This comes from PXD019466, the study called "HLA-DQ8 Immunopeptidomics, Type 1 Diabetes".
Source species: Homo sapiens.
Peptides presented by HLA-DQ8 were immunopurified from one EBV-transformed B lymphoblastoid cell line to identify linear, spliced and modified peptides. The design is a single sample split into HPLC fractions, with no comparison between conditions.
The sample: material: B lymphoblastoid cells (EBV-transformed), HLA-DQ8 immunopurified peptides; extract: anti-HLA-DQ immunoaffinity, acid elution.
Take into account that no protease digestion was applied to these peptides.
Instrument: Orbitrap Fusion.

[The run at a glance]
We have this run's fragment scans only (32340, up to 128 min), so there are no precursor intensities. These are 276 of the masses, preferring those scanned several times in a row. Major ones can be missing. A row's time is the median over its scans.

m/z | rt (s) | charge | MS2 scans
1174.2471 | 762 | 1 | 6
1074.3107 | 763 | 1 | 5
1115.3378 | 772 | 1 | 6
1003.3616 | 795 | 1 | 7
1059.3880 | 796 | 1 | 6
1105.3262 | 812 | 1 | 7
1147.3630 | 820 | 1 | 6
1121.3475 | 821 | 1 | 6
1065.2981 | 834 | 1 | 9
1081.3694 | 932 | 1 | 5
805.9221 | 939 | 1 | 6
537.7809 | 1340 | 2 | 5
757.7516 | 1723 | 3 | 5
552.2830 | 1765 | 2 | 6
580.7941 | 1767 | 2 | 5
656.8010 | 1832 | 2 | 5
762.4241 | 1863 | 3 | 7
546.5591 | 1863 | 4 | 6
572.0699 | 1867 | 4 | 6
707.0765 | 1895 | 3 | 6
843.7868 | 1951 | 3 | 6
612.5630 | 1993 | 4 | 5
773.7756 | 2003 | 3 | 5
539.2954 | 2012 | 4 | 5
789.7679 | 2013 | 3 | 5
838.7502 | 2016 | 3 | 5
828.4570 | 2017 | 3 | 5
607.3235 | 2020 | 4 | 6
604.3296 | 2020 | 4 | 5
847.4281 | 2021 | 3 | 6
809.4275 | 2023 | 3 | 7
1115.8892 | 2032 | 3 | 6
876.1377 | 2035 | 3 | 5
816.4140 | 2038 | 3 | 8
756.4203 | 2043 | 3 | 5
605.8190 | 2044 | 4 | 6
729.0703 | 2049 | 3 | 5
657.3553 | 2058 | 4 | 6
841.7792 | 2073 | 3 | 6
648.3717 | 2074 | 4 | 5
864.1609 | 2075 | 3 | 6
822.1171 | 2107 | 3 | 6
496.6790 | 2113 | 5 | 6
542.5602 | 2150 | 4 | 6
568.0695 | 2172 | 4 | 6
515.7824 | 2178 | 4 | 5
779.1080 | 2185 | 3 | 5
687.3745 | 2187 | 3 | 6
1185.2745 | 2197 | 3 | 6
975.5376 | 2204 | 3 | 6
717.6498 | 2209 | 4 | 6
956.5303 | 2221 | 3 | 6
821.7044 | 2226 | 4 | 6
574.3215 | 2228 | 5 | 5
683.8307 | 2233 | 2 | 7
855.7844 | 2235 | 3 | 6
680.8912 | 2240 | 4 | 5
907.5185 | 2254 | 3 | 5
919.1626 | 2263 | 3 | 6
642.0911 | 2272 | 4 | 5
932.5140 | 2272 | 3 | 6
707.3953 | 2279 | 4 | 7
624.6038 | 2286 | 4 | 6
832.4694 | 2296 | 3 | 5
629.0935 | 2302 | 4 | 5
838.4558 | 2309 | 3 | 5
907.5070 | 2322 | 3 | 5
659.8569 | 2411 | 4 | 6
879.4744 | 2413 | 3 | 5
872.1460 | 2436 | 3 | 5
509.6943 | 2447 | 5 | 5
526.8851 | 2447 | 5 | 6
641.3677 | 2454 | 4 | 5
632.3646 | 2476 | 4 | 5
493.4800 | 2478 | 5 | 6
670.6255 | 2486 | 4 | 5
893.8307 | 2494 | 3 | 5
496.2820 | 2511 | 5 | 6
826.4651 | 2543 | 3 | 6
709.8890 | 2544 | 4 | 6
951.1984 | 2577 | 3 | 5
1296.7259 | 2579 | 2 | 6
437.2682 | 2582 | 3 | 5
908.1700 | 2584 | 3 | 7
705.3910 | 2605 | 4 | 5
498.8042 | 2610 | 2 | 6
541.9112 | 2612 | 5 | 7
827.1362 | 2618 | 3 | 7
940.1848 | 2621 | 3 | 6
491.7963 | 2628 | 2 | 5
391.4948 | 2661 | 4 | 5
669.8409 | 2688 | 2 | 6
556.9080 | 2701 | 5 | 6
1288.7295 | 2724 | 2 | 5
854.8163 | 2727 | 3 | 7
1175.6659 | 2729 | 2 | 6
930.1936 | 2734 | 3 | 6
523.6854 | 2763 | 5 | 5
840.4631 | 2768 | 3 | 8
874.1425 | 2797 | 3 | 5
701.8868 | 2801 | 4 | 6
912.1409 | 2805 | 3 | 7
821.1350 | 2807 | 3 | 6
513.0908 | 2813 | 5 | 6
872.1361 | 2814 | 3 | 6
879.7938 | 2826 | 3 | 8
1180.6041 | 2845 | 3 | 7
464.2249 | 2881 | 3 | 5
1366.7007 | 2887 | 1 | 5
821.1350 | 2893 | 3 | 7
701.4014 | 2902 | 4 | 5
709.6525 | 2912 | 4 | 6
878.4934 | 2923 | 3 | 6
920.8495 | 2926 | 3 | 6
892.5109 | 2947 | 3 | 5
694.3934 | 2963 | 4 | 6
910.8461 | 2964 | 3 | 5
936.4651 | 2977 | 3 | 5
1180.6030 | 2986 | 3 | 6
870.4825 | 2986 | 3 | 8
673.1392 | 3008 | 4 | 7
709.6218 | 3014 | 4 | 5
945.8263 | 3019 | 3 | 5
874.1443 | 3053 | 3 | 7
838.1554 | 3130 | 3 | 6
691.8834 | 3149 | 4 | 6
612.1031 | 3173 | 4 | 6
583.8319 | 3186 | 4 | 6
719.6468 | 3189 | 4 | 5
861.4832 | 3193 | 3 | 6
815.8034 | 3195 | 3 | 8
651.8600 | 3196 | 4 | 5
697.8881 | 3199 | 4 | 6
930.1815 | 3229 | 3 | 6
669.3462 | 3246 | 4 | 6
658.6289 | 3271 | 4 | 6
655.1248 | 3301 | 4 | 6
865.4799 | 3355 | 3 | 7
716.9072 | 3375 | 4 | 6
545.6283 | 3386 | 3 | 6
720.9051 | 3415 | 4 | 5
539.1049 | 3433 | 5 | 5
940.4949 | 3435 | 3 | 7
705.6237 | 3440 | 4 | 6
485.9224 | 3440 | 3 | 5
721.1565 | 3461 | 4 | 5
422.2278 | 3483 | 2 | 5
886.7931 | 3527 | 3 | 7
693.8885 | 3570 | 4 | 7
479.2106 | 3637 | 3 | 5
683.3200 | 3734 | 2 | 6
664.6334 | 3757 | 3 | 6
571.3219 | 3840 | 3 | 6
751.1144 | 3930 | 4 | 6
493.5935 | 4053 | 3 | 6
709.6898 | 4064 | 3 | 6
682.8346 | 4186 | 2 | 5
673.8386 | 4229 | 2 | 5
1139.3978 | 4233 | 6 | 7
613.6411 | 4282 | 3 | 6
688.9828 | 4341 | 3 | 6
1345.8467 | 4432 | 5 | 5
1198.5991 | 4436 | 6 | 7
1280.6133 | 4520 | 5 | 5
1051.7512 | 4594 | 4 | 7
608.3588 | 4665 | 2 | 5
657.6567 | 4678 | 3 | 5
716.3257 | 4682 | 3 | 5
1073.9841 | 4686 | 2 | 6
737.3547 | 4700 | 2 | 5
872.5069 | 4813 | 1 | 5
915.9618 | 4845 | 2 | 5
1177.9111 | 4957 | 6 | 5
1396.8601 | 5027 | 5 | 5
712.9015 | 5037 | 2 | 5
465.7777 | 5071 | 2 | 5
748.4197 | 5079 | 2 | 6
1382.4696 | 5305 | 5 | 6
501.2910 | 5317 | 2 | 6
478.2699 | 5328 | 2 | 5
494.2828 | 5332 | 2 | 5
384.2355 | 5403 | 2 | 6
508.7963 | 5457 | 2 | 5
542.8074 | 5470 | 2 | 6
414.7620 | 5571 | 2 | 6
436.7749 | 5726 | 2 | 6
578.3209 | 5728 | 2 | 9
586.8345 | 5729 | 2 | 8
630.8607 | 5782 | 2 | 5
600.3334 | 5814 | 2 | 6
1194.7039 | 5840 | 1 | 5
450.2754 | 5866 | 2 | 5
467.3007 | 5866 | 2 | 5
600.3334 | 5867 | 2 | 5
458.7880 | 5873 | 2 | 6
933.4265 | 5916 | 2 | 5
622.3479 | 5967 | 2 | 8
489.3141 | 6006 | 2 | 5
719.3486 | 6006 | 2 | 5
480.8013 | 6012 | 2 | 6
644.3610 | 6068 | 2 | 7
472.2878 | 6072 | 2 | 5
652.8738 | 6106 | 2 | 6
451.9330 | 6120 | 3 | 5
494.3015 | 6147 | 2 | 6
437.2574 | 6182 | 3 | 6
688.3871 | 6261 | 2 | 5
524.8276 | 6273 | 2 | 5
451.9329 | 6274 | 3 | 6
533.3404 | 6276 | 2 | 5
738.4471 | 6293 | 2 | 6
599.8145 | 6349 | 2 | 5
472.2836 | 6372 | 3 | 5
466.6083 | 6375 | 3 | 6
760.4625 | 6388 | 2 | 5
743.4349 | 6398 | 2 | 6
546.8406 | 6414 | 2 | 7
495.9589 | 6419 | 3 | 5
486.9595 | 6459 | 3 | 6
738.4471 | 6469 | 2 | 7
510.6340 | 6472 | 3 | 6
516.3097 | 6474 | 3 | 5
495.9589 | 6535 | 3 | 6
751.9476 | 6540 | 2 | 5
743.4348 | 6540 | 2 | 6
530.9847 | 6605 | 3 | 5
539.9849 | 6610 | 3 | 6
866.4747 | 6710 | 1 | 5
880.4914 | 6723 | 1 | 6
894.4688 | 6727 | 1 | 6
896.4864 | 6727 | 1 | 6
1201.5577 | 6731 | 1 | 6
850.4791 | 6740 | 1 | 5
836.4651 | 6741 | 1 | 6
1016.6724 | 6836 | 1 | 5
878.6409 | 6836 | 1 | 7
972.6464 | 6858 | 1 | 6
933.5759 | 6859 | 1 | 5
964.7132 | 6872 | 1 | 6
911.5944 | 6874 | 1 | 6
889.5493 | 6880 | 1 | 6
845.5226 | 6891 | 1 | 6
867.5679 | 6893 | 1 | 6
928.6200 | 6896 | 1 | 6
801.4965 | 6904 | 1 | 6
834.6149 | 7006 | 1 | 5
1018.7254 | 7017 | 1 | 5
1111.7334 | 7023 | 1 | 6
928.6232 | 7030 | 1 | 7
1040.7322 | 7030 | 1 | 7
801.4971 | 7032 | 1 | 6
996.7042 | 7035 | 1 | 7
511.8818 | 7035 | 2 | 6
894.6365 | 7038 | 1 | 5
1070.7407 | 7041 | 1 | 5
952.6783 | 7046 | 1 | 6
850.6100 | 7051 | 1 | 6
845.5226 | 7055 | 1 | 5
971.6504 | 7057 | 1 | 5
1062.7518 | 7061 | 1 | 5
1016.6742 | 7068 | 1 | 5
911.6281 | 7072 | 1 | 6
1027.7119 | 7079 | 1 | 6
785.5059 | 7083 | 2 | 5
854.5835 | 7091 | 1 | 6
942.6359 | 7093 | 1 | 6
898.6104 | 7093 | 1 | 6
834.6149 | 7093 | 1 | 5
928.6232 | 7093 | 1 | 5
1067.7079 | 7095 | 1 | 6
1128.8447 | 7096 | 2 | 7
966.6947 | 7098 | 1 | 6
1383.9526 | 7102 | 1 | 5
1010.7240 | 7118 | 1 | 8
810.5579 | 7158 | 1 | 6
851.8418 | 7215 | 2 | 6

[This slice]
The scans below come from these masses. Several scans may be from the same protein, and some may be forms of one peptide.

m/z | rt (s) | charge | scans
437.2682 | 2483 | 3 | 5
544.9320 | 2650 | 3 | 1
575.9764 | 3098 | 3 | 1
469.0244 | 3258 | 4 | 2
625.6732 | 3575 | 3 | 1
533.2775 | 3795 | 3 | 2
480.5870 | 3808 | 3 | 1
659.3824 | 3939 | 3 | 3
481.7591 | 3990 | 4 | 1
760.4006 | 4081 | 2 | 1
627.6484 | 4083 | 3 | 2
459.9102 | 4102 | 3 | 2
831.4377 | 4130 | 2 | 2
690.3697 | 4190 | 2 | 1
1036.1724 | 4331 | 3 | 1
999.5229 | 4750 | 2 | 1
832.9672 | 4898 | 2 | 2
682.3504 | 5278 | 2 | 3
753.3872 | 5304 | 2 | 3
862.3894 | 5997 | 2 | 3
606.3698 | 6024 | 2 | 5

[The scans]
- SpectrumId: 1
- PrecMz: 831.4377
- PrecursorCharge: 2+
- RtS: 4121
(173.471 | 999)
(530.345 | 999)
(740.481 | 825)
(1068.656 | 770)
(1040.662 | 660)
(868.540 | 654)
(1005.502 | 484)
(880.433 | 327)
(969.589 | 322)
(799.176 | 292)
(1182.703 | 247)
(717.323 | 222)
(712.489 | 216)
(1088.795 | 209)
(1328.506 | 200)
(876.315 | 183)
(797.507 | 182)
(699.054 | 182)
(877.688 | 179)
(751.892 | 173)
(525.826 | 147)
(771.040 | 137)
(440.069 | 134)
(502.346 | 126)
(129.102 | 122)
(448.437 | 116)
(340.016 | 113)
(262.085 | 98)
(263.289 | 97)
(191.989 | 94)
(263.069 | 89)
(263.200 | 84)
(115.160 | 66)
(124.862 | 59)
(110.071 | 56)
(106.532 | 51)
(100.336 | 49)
Potential peptides:
1) RFILPIGATVNM[Oxidation]DGAA [90%]
Source protein: Neutral amino acid transporter A (SLC1A4, P43007) (or a close relative)
What each peak is: 262.09 internal-NM[Oxidation] | 263.07 internal-M[Oxidation]D | 502.35 a4+ | 525.83 b10-H2O++ | 530.35 b4+ | 712.49 a6+ | 740.48 b6+ | 797.51 b7+ | 868.54 b8+ | 969.59 b9+ | 1040.66 a10+ | 1068.66 b10+ | 1182.70 b11+

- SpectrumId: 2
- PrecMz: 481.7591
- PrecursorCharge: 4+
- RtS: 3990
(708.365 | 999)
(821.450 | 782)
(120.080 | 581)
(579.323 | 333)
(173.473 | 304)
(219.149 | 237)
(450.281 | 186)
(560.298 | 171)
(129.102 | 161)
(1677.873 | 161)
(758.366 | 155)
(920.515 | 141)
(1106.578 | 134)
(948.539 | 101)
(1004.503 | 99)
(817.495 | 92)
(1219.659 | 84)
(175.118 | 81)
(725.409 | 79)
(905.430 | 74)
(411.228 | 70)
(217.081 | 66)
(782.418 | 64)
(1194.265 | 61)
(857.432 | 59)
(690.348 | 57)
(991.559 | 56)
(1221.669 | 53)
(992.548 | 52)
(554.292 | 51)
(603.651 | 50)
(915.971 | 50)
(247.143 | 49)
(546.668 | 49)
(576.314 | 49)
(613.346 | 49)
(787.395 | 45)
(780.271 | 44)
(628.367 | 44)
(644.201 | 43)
Potential peptides:
1) VFNDTKLDAVLEEFKR [99%]
Source protein: Metal transporter CNNM3 (CNNM3, Q8NE01)
What each peak is: 120.08 F immonium | 175.12 y1+ | 217.08 internal-DT | 219.15 a2+ | 247.14 b2+ | 411.23 y6++ | 450.28 y3+ | 579.32 y4+ | 690.35 y5-H2O+ | 708.37 y5+ | 782.42 y13++ | 821.45 y6+ | 920.52 y7+ | 991.56 y8+ | 1004.50 b9+ | 1106.58 y9+ | 1219.66 y10+ | 1677.87 y14+

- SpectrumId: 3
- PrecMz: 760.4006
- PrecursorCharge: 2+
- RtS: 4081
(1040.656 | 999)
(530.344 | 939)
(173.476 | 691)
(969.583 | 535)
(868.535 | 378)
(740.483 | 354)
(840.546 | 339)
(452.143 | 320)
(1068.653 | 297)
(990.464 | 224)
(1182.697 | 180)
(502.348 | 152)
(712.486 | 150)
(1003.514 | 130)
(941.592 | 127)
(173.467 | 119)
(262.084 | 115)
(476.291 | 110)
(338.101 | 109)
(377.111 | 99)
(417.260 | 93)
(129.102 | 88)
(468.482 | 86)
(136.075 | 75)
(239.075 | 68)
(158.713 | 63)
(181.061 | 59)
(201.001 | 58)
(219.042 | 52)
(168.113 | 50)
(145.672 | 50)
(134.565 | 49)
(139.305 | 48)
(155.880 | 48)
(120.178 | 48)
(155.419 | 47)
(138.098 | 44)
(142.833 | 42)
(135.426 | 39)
Relative to scan 1, this peptide measures about 142.07 Da lighter. Shared peaks include that scan's b4+, b6+, b8+, b9+, b10+ and b11+.
Potential peptides:
1) RFILPIGATVNM[Oxidation]DG [99%]
Source protein: Neutral amino acid transporter A (SLC1A4, P43007) (or a close relative)
What each peak is: 262.08 internal-NM[Oxidation] | 338.10 y3+ | 377.11 internal-NM[Oxidation]D | 417.26 b3+ | 452.14 y4+ | 476.29 b9-H2O++ | 502.35 a4+ | 530.34 b4+ | 712.49 a6+ | 740.48 b6+ | 840.55 a8+ | 868.54 b8+ | 941.59 a9+ | 969.58 b9+ | 1040.66 a10+ | 1068.65 b10+ | 1182.70 b11+

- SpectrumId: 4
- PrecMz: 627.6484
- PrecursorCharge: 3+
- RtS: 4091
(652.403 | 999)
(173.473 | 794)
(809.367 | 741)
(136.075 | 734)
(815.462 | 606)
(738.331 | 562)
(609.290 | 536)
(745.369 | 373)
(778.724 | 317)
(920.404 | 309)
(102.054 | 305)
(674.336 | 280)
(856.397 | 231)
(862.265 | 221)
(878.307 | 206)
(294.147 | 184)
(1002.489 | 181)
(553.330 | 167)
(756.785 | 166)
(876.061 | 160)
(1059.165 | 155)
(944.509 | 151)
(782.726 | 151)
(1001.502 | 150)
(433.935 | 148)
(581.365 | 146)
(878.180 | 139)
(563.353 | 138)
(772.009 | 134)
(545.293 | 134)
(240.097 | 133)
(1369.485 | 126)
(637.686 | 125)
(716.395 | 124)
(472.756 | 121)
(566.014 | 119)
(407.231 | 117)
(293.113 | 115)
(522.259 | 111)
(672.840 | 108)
Potential peptides:
1) VPAISLAYEQAESDIM[Oxidation]K [99%]
Source protein: Sodium/potassium-transporting ATPase subunit alpha-1 (ATP1A1, P05023)
What each peak is: 102.05 E immonium | 136.08 Y immonium | 293.11 internal-YE | 294.15 y2+ | 407.23 y3+ | 522.26 y4+ | 545.29 y5-CH4SO+ | 553.33 internal-PAISLA | 563.35 b6-H2O+ | 581.37 b6+ | 609.29 y5+ | 652.40 b7+ | 674.34 y6-CH4SO+ | 738.33 y6+ | 745.37 y7-CH4SO+ | 809.37 y7+ | 815.46 b8+ | 920.40 y8-NH3+ | 944.51 b9+

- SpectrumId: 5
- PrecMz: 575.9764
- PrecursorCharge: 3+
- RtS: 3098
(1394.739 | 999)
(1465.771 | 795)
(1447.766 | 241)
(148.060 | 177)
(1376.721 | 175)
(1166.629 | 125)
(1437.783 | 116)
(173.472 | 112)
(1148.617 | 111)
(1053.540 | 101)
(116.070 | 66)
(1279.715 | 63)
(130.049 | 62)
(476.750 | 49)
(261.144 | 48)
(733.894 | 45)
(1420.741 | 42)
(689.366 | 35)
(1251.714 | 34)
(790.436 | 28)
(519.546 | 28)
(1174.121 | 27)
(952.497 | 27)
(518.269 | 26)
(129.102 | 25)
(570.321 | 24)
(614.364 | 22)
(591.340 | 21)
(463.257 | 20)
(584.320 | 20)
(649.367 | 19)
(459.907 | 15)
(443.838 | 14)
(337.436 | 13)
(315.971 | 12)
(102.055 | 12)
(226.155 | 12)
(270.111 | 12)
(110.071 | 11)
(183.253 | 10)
Potential peptides:
1) KTGRDASVHTLLDALE [90%]
Source protein: Tumor necrosis factor receptor superfamily member 10B (TNFRSF10B, O14763)
What each peak is: 102.06 E immonium | 110.07 H immonium | 130.05 y1-H2O+ | 148.06 y1+ | 261.14 y2+ | 476.75 b9++ | 518.27 b10-H2O++ | 689.37 b13-NH3++ | 952.50 b9+ | 1053.54 b10+ | 1148.62 b11-H2O+ | 1166.63 b11+ | 1251.71 a12+ | 1279.72 b12+ | 1376.72 b13-H2O+ | 1394.74 b13+ | 1437.78 a14+ | 1447.77 b14-H2O+ | 1465.77 b14+

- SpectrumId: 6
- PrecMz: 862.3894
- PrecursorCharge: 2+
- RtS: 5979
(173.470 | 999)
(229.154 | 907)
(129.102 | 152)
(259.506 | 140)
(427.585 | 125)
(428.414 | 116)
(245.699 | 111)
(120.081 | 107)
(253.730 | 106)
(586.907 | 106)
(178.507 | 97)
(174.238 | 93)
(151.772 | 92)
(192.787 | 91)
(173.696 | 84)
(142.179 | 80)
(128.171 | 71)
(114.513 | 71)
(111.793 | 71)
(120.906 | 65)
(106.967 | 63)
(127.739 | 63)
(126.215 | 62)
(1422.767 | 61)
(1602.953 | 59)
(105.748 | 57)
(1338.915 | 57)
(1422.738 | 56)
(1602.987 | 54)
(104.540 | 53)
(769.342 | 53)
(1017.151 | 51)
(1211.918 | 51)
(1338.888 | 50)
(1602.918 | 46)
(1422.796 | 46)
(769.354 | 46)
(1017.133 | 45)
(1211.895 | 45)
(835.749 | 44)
Potential peptides: unknown

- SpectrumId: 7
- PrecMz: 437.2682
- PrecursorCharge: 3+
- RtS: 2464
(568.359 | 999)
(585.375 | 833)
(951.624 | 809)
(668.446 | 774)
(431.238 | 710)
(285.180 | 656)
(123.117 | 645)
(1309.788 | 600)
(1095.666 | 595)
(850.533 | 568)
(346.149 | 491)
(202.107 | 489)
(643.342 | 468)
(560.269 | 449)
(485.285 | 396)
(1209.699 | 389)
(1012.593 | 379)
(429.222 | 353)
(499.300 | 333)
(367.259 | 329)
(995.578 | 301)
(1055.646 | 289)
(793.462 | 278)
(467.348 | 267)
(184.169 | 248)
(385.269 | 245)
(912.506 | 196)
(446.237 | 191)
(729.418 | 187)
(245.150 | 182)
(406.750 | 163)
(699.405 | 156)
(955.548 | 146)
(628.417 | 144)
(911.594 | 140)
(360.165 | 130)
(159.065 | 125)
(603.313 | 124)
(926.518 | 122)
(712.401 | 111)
Potential peptides: unassigned

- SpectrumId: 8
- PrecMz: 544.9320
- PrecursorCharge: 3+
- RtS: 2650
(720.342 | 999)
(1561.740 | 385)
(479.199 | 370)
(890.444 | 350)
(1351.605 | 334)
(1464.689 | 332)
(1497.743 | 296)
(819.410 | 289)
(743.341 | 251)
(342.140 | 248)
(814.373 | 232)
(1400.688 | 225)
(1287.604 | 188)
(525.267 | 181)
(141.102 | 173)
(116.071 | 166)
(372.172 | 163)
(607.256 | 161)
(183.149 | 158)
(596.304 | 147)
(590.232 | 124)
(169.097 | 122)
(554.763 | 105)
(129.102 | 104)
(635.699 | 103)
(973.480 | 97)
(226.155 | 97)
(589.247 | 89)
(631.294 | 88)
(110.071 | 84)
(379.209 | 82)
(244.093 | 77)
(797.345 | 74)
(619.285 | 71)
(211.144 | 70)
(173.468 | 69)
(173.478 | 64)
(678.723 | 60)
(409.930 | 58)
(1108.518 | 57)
Potential peptides:
1) APLNEAM[Oxidation]AVLQHHDA [99%]
Source protein: Lysosomal alpha-mannosidase (MAN2B1, O00754)
What each peak is: 110.07 H immonium | 141.10 a2+ | 169.10 b2+ | 183.15 internal-PL-CO | 211.14 internal-PL | 244.09 internal-NE | 342.14 y3+ | 379.21 internal-LQH | 479.20 y4+ | 525.27 b5+ | 554.76 y10++ | 589.25 y5-H2O+ | 590.23 y5-NH3+ | 596.30 b6+ | 607.26 y5+ | 619.29 y11++ | 720.34 y6+ | 743.34 b7+ | 797.35 b8-NH3+ | 814.37 b8+ | 819.41 y7+ | 890.44 y8+ | 973.48 y9-CH4SO+ | 1108.52 y10+ | 1287.60 y12-CH4SO+ | 1351.61 y12+ | 1400.69 y13-CH4SO+ | 1464.69 y13+ | 1497.74 y14-CH4SO+ | 1561.74 y14+

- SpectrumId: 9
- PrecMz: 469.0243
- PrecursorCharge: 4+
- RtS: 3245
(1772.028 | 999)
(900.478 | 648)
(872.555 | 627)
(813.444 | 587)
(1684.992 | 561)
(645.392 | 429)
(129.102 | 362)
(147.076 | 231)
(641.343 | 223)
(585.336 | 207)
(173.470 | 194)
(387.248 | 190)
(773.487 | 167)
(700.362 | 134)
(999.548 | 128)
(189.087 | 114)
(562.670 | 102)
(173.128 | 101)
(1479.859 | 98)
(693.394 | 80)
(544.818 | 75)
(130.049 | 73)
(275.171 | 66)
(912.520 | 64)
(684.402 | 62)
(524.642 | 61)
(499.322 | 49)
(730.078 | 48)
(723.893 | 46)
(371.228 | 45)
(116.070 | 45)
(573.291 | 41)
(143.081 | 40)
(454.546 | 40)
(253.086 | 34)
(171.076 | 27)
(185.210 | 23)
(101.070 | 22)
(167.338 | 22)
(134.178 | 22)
Potential peptides:
1) TSLDRLVTDVKEKLKQ [98%]
Source protein: Glypican-4 (GPC4, O75487)
What each peak is: 101.07 Q immonium | 130.05 y1-NH3+ | 147.08 y1+ | 171.08 b2-H2O+ | 189.09 b2+ | 275.17 y2+ | 371.23 y3-NH3+ | 387.25 y6++ | 499.32 y4-NH3+ | 524.64 y13+++ | 544.82 y9++ | 645.39 y5+ | 773.49 y6+ | 872.56 y7+ | 1684.99 y14+ | 1772.03 y15+

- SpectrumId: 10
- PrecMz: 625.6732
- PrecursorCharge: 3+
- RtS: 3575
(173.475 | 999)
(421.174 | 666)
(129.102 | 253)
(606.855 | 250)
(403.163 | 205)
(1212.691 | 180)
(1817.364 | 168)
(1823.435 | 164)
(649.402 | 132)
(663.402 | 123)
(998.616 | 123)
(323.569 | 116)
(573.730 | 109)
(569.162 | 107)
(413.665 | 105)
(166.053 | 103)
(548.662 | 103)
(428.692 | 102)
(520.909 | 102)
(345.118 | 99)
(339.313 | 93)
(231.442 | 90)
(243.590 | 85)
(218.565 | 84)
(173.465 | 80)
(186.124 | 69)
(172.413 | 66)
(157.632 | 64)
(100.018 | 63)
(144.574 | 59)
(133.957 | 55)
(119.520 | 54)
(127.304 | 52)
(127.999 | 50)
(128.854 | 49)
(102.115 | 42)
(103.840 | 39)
Potential peptides:
1) GKYVPRAILVDLEPGTM[Oxidation] [90%]
Source protein: Tubulin beta chain (TUBB, P07437)
What each peak is: 166.05 y1+ | 186.12 b2+ | 403.16 y4-H2O+ | 421.17 y4+ | 606.86 b11++ | 663.40 b12++ | 998.62 b9+ | 1212.69 b11+

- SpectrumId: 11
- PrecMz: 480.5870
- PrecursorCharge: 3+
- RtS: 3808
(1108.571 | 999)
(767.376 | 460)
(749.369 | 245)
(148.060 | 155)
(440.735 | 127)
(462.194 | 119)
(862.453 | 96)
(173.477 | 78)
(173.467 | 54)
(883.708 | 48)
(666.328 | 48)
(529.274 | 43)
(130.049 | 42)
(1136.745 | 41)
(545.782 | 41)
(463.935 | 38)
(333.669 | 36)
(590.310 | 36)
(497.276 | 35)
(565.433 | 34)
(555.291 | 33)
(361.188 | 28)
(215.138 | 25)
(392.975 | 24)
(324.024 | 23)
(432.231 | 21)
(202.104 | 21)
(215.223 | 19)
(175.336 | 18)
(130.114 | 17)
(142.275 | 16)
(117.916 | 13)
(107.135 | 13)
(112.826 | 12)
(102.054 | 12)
Relative to scan 5, this peptide measures about 286.17 Da lighter. Shared peaks include scan 5's y1+. Moved by the same mass, divided by the ion's charge: scan 5's b9+ to 666.33 (b6+ here), b9++ to 333.67 (b6++ here), b10+ to 767.38 (b7+ here), b13+ to 1108.57 (b10+ here).
Potential peptides:
1) RDASVHTLLDALE [99%]
Source protein: Tumor necrosis factor receptor superfamily member 10B (TNFRSF10B, O14763)
What each peak is: 102.05 E immonium | 130.05 y1-H2O+ | 148.06 y1+ | 215.14 internal-TL | 333.67 b6++ | 440.74 b8++ | 497.28 b9++ | 529.27 b5+ | 545.78 b10-H2O++ | 590.31 b11++ | 666.33 b6+ | 749.37 b7-H2O+ | 767.38 b7+ | 862.45 b8-H2O+ | 1108.57 b10+

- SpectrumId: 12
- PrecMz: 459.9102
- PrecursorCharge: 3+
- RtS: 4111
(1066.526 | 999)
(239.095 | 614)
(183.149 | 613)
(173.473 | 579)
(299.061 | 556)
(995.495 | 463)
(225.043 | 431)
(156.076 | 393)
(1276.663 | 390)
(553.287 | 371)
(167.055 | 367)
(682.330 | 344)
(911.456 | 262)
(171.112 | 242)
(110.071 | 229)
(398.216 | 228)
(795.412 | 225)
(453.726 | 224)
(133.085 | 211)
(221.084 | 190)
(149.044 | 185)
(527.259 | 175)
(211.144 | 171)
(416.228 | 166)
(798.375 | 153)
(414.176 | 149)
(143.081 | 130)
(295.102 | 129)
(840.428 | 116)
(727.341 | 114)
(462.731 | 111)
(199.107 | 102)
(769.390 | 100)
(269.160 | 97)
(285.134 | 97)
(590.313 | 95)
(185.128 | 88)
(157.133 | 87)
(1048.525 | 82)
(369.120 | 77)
Potential peptides:
1) TPIAAEIEHFIH [99%]
Source protein: Sodium/potassium-transporting ATPase subunit alpha-1 (ATP1A1, P05023) (or a close relative)
What each peak is: 110.07 H immonium | 143.08 internal-AA | 156.08 y1+ | 157.13 internal-IA-CO | 171.11 a2+ | 183.15 internal-PI-CO | 185.13 internal-IA | 199.11 b2+ | 211.14 internal-PI | 269.16 y2+ | 285.13 internal-HF | 398.22 y3-H2O+ | 414.18 internal-EHF | 416.23 y3+ | 453.73 y7-H2O++ | 462.73 y7++ | 527.26 internal-IEHF | 553.29 y4+ | 590.31 y10++ | 682.33 y5+ | 795.41 y6+ | 995.50 y8+ | 1048.53 y9-H2O+ | 1066.53 y9+ | 1276.66 y11+

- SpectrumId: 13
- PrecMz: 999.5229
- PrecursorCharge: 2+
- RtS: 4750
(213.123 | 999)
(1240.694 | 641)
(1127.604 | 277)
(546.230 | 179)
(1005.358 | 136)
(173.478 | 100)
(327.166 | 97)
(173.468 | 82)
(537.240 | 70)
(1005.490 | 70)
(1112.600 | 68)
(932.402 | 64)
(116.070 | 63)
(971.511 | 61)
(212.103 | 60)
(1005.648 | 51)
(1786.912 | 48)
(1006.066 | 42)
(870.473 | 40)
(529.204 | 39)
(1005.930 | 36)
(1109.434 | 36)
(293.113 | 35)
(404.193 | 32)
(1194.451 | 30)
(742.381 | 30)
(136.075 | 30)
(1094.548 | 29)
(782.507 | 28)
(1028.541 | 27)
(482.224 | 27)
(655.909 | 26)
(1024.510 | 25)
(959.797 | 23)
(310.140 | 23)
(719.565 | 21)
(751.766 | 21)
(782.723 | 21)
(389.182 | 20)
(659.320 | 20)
Potential peptides:
1) KPPTADLFTGVLPNGYNPP [90%]
Source protein: Lysosomal alpha-mannosidase (MAN2B1, O00754)
What each peak is: 116.07 y1+ | 136.08 Y immonium | 212.10 internal-PN | 213.12 y2+ | 310.14 y3-NH3+ | 327.17 y3+ | 482.22 internal-PPTAD | 546.23 internal-PNGYN | 870.47 b8+ | 971.51 b9+ | 1028.54 b10+ | 1127.60 b11+ | 1240.69 b12+

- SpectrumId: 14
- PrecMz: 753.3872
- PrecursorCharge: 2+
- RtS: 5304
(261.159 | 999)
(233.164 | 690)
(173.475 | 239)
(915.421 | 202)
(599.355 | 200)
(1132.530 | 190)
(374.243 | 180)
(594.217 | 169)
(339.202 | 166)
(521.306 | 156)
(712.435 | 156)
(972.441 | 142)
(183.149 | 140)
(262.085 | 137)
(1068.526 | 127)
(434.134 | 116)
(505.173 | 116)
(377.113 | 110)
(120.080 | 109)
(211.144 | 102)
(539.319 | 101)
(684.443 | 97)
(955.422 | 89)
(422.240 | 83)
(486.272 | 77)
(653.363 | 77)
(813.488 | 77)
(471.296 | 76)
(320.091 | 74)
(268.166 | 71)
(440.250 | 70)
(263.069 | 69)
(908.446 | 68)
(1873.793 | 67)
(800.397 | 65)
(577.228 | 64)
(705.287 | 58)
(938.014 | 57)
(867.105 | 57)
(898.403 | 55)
Relative to scan 1, the neutral mass is about 156.10 Da lighter. Moved by the same mass: that scan's b4+ to 374.24 (b3+ here), b8+ to 712.44 (b7+ here), b9+ to 813.49 (b8+ here).
Potential peptides:
1) FILPIGATVNM[Oxidation]DGAA [90%]
Source protein: Neutral amino acid transporter A (SLC1A4, P43007) (or a close relative)
What each peak is: 120.08 F immonium | 183.15 internal-LP-CO | 211.14 internal-LP | 233.16 a2+ | 261.16 b2+ | 262.09 internal-NM[Oxidation] | 263.07 internal-M[Oxidation]D | 268.17 internal-PIG | 320.09 internal-M[Oxidation]DG | 339.20 internal-PIGA | 374.24 b3+ | 377.11 internal-NM[Oxidation]D | 434.13 internal-NM[Oxidation]DG | 440.25 internal-PIGAT | 471.30 b4+ | 539.32 internal-PIGATV | 594.22 y6+ | 684.44 a7+ | 712.44 b7+ | 813.49 b8+ | 1068.53 y12-CH4SO+ | 1132.53 y12+

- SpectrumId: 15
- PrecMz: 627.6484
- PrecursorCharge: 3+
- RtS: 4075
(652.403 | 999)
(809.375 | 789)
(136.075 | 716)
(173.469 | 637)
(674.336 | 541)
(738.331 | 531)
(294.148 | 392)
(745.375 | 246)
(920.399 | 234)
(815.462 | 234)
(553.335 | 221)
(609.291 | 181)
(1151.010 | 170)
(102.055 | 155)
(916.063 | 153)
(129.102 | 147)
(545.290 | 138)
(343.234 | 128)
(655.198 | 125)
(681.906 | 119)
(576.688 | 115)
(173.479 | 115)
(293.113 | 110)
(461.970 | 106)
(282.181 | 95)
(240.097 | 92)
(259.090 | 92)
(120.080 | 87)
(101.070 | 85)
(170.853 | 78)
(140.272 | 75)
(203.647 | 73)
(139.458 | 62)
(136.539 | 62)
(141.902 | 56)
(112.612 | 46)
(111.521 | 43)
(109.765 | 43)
The same precursor as scan 4 and at about the same time. The peaks in common include that scan's b7+, b8+, y2+, y5+, y6+ and y7+.
Potential peptides:
1) VPAISLAYEQAESDIM[Oxidation]K [90%]
Source protein: Sodium/potassium-transporting ATPase subunit alpha-1 (ATP1A1, P05023)
What each peak is: 101.07 Q immonium | 102.06 E immonium | 129.10 y1-H2O+ | 136.08 Y immonium | 282.18 internal-PAI | 293.11 internal-YE | 294.15 y2+ | 343.23 y3-CH4SO+ | 545.29 y5-CH4SO+ | 553.34 internal-PAISLA | 609.29 y5+ | 652.40 b7+ | 674.34 y6-CH4SO+ | 738.33 y6+ | 745.38 y7-CH4SO+ | 809.38 y7+ | 815.46 b8+ | 920.40 y8-NH3+

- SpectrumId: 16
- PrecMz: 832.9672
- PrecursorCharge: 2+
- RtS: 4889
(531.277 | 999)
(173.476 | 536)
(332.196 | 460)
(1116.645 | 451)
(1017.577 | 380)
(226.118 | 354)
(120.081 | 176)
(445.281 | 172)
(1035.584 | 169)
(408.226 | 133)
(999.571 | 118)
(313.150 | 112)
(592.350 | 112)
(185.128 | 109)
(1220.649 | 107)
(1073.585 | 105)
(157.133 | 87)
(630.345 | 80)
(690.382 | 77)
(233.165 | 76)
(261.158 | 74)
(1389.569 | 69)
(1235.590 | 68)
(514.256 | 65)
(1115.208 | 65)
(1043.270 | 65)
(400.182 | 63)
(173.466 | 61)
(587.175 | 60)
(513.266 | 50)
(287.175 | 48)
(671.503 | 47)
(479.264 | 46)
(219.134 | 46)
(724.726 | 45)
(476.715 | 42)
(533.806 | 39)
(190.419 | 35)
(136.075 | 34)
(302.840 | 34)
Potential peptides:
1) AIFLFVDKTVPQSSL [99%]
Source protein: Gamma-aminobutyric acid receptor-associated protein-like 2 (GABARAPL2, P60520)
What each peak is: 120.08 F immonium | 157.13 a2+ | 185.13 b2+ | 219.13 y2+ | 226.12 internal-PQ | 233.17 internal-IF-CO | 261.16 internal-IF | 313.15 internal-PQS | 332.20 b3+ | 400.18 internal-PQSS | 408.23 internal-FLF | 445.28 b4+ | 513.27 y5-H2O+ | 531.28 y5+ | 592.35 b5+ | 630.35 y6+ | 1017.58 b9-H2O+ | 1035.58 b9+ | 1073.59 y10+ | 1116.65 b10-H2O+ | 1220.65 y11+

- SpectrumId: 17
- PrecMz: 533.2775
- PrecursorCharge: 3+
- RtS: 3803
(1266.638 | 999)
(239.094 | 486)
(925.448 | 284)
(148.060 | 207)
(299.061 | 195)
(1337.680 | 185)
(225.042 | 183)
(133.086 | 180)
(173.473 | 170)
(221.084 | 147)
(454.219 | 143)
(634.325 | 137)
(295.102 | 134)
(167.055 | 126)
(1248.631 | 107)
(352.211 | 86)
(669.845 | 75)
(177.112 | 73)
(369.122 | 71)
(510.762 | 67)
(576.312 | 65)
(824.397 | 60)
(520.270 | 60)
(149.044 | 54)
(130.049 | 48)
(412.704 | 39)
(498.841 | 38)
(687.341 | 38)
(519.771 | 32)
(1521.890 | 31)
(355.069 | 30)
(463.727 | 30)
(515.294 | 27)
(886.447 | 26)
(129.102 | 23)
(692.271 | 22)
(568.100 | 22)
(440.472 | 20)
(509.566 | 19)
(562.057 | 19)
Relative to scan 5, the neutral mass is about 128.10 Da lighter. The peaks in common include that scan's y1+. Shifted by that mass, divided by the ion's charge: that scan's b9+ to 824.40 (b8+ here), b9++ to 412.70 (b8++ here), b10+ to 925.45 (b9+ here), b13+ to 1266.64 (b12+ here), b14+ to 1337.68 (b13+ here).
Potential peptides:
1) TGRDASVHTLLDALE [99%]
Source protein: Tumor necrosis factor receptor superfamily member 10B (TNFRSF10B, O14763)
What each peak is: 130.05 y1-H2O+ | 148.06 y1+ | 412.70 b8++ | 454.22 b9-H2O++ | 510.76 b10-H2O++ | 519.77 b10++ | 576.31 b11++ | 687.34 b7+ | 824.40 b8+ | 925.45 b9+ | 1248.63 b12-H2O+ | 1266.64 b12+ | 1337.68 b13+

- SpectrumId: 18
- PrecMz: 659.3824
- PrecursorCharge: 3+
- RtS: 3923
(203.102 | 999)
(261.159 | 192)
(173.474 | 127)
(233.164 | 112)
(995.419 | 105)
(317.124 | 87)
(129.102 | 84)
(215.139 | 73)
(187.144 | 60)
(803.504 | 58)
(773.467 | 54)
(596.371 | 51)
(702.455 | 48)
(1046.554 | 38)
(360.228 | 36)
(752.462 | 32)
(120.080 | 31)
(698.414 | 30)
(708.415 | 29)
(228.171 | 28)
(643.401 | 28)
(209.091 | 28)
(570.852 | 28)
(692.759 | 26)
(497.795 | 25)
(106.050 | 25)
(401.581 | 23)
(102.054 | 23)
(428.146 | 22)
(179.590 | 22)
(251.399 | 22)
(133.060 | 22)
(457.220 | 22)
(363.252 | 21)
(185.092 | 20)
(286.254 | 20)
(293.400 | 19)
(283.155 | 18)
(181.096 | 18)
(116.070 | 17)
Potential peptides:
1) IFVKTLTGKTITLEVEPS [90%]
Source protein: Ubiquitin-ribosomal protein eL40 fusion protein (UBA52, P62987) (or a close relative)
What each peak is: 102.05 E immonium | 106.05 y1+ | 120.08 F immonium | 185.09 y2-H2O+ | 187.14 internal-TL-CO | 203.10 y2+ | 215.14 internal-TL | 228.17 internal-VK | 233.16 a2+ | 261.16 b2+ | 360.23 b3+ | 643.40 b12-H2O++ | 702.46 b6+ | 773.47 b14++ | 803.50 b7+

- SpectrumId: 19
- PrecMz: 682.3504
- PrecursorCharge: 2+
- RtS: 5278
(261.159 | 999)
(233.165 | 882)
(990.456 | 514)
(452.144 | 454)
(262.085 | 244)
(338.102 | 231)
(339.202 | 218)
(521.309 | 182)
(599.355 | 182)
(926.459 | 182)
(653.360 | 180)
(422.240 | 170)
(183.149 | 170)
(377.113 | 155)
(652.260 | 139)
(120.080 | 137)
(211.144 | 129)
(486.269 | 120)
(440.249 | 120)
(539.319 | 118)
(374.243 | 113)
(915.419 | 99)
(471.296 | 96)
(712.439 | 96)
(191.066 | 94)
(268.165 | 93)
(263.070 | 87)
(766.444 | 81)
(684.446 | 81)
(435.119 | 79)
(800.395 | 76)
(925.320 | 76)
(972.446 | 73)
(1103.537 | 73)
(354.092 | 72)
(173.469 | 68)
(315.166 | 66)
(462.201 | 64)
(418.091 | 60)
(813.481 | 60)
Against scan 14, this peptide measures about 142.07 Da lighter. Shared peaks include that scan's b2+, b3+, b4+, b7+ and b8+. Moved by the same mass: that scan's y6+ to 452.14 (y4+ here), y12+ to 990.46 (y10+ here).
Potential peptides:
1) FILPIGATVNM[Oxidation]DG [99%]
Source protein: Neutral amino acid transporter A (SLC1A4, P43007) (or a close relative)
What each peak is: 120.08 F immonium | 183.15 internal-LP-CO | 191.07 y2+ | 211.14 internal-LP | 233.17 a2+ | 261.16 b2+ | 262.09 internal-NM[Oxidation] | 263.07 internal-M[Oxidation]D | 268.17 internal-PIG | 315.17 internal-TVN | 338.10 y3+ | 339.20 internal-PIGA | 374.24 b3+ | 377.11 internal-NM[Oxidation]D | 435.12 y4-NH3+ | 440.25 internal-PIGAT | 452.14 y4+ | 462.20 internal-TVNM[Oxidation] | 471.30 b4+ | 539.32 internal-PIGATV | 652.26 y6+ | 684.45 a7+ | 712.44 b7+ | 813.48 b8+ | 926.46 y10-CH4SO+ | 972.45 y10-H2O+ | 990.46 y10+ | 1103.54 y11+

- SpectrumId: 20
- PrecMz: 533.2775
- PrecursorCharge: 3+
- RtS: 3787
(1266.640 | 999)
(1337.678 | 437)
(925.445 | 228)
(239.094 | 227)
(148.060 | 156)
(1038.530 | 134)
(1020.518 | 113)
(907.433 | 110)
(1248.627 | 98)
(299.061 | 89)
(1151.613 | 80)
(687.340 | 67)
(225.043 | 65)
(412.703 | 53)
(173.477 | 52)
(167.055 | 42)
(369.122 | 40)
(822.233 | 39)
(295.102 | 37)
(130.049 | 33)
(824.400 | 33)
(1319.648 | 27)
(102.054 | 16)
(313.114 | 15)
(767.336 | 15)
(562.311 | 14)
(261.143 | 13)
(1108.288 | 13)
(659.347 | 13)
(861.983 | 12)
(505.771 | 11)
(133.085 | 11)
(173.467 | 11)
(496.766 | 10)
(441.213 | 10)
The same precursor as scan 17 and at about the same time. Recurring here: that scan's b7+, b8+, b8++, b9+, b12+, b13+ and y1+.
Potential peptides:
1) TGRDASVHTLLDALE [99%]
Source protein: Tumor necrosis factor receptor superfamily member 10B (TNFRSF10B, O14763)
What each peak is: 102.05 E immonium | 130.05 y1-H2O+ | 148.06 y1+ | 261.14 y2+ | 412.70 b8++ | 659.35 a7+ | 687.34 b7+ | 824.40 b8+ | 907.43 b9-H2O+ | 925.45 b9+ | 1020.52 b10-H2O+ | 1038.53 b10+ | 1151.61 b11+ | 1248.63 b12-H2O+ | 1266.64 b12+ | 1337.68 b13+

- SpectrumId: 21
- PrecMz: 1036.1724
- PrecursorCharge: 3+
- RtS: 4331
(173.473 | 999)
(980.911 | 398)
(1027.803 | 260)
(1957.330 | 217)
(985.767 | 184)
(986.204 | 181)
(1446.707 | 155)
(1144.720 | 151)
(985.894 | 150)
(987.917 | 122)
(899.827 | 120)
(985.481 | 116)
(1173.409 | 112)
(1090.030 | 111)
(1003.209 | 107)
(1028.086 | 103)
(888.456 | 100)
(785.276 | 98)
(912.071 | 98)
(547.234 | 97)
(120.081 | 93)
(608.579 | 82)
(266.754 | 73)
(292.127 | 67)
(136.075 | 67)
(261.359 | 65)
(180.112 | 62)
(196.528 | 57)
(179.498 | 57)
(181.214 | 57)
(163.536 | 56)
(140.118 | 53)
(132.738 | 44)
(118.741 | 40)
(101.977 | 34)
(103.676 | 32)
Potential peptides: none found

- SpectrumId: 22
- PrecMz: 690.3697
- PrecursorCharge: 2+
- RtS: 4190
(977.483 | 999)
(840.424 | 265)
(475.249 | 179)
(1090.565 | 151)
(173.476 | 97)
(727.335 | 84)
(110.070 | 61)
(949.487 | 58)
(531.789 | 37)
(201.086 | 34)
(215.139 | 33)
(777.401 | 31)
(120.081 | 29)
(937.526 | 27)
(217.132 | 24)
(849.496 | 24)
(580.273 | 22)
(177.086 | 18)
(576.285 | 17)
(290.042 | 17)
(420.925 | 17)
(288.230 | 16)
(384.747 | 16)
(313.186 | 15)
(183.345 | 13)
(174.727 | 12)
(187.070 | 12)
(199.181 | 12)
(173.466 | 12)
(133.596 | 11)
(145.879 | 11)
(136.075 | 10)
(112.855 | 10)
Potential peptides:
1) AEIEHFIHIITG [99%]
Source protein: Sodium/potassium-transporting ATPase subunit alpha-1 (ATP1A1, P05023)
What each peak is: 110.07 H immonium | 120.08 F immonium | 177.09 y2+ | 201.09 b2+ | 215.14 internal-IT | 580.27 b5+ | 727.34 b6+ | 840.42 b7+ | 937.53 y8+ | 949.49 a8+ | 977.48 b8+ | 1090.57 b9+

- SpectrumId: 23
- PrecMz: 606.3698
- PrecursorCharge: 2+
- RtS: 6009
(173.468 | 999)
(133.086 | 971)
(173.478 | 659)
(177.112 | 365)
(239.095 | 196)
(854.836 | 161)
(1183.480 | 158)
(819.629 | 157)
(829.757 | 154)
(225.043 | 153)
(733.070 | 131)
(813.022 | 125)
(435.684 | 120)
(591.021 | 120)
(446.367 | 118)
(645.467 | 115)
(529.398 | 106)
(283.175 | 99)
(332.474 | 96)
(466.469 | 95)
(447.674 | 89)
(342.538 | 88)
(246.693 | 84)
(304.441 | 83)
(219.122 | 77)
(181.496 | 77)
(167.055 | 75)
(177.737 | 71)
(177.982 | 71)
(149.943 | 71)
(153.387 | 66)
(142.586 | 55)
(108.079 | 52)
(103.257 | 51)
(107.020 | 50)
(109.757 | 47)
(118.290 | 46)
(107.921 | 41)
Potential peptides: unknown

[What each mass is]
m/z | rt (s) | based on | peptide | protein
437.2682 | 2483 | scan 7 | unknown | -
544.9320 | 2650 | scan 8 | APLNEAM[Oxidation]AVLQHHDA | MAN2B1
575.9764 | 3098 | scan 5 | KTGRDASVHTLLDALE | TNFRSF10B
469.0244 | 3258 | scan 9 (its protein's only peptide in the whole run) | TSLDRLVTDVKEKLKQ | GPC4 (rests on one peptide)
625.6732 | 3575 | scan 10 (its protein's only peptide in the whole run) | GKYVPRAILVDLEPGTM[Oxidation] | TUBB (rests on one peptide)
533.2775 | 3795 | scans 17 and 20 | TGRDASVHTLLDALE | TNFRSF10B
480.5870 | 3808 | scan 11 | RDASVHTLLDALE | TNFRSF10B
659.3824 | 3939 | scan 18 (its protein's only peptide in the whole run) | IFVKTLTGKTITLEVEPS | UBA52 (or a close relative) (rests on one peptide)
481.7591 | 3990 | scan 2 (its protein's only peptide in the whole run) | VFNDTKLDAVLEEFKR | CNNM3 (rests on one peptide)
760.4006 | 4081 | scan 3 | RFILPIGATVNM[Oxidation]DG | SLC1A4 (or a close relative)
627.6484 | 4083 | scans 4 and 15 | VPAISLAYEQAESDIM[Oxidation]K | ATP1A1
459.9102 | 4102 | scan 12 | TPIAAEIEHFIH | ATP1A1 (or a close relative)
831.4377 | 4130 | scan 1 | RFILPIGATVNM[Oxidation]DGAA | SLC1A4 (or a close relative)
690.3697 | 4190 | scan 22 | AEIEHFIHIITG | ATP1A1
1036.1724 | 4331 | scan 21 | unknown | -
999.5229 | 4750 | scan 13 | KPPTADLFTGVLPNGYNPP | MAN2B1
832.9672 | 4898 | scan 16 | AIFLFVDKTVPQSSL | GABARAPL2
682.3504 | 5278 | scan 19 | FILPIGATVNM[Oxidation]DG | SLC1A4 (or a close relative)
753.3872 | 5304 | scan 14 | FILPIGATVNM[Oxidation]DGAA | SLC1A4 (or a close relative)
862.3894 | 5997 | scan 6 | unknown | -
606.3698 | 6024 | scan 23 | unknown | -

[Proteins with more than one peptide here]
- Scans 1, 3, 14 and 19: 4 peptides of Neutral amino acid transporter A (SLC1A4, P43007). These scans cover residues 368-383 of its 532 residues. Each could also come from a close relative.
- Scans 4, 12, 15 and 22: 3 peptides of Sodium/potassium-transporting ATPase subunit alpha-1 (ATP1A1, P05023). These scans cover residues 282-297 and 817-833 of its 1023 residues. 1 of the peptides could also come from a close relative.
- Scans 5, 11, 17 and 20: 3 peptides of Tumor necrosis factor receptor superfamily member 10B (TNFRSF10B, O14763). These scans cover residues 392-407 of its 440 residues.
- Scans 8 and 13: 2 peptides of Lysosomal alpha-mannosidase (MAN2B1, O00754). These scans cover residues 246-264 and 434-448 of its 1011 residues.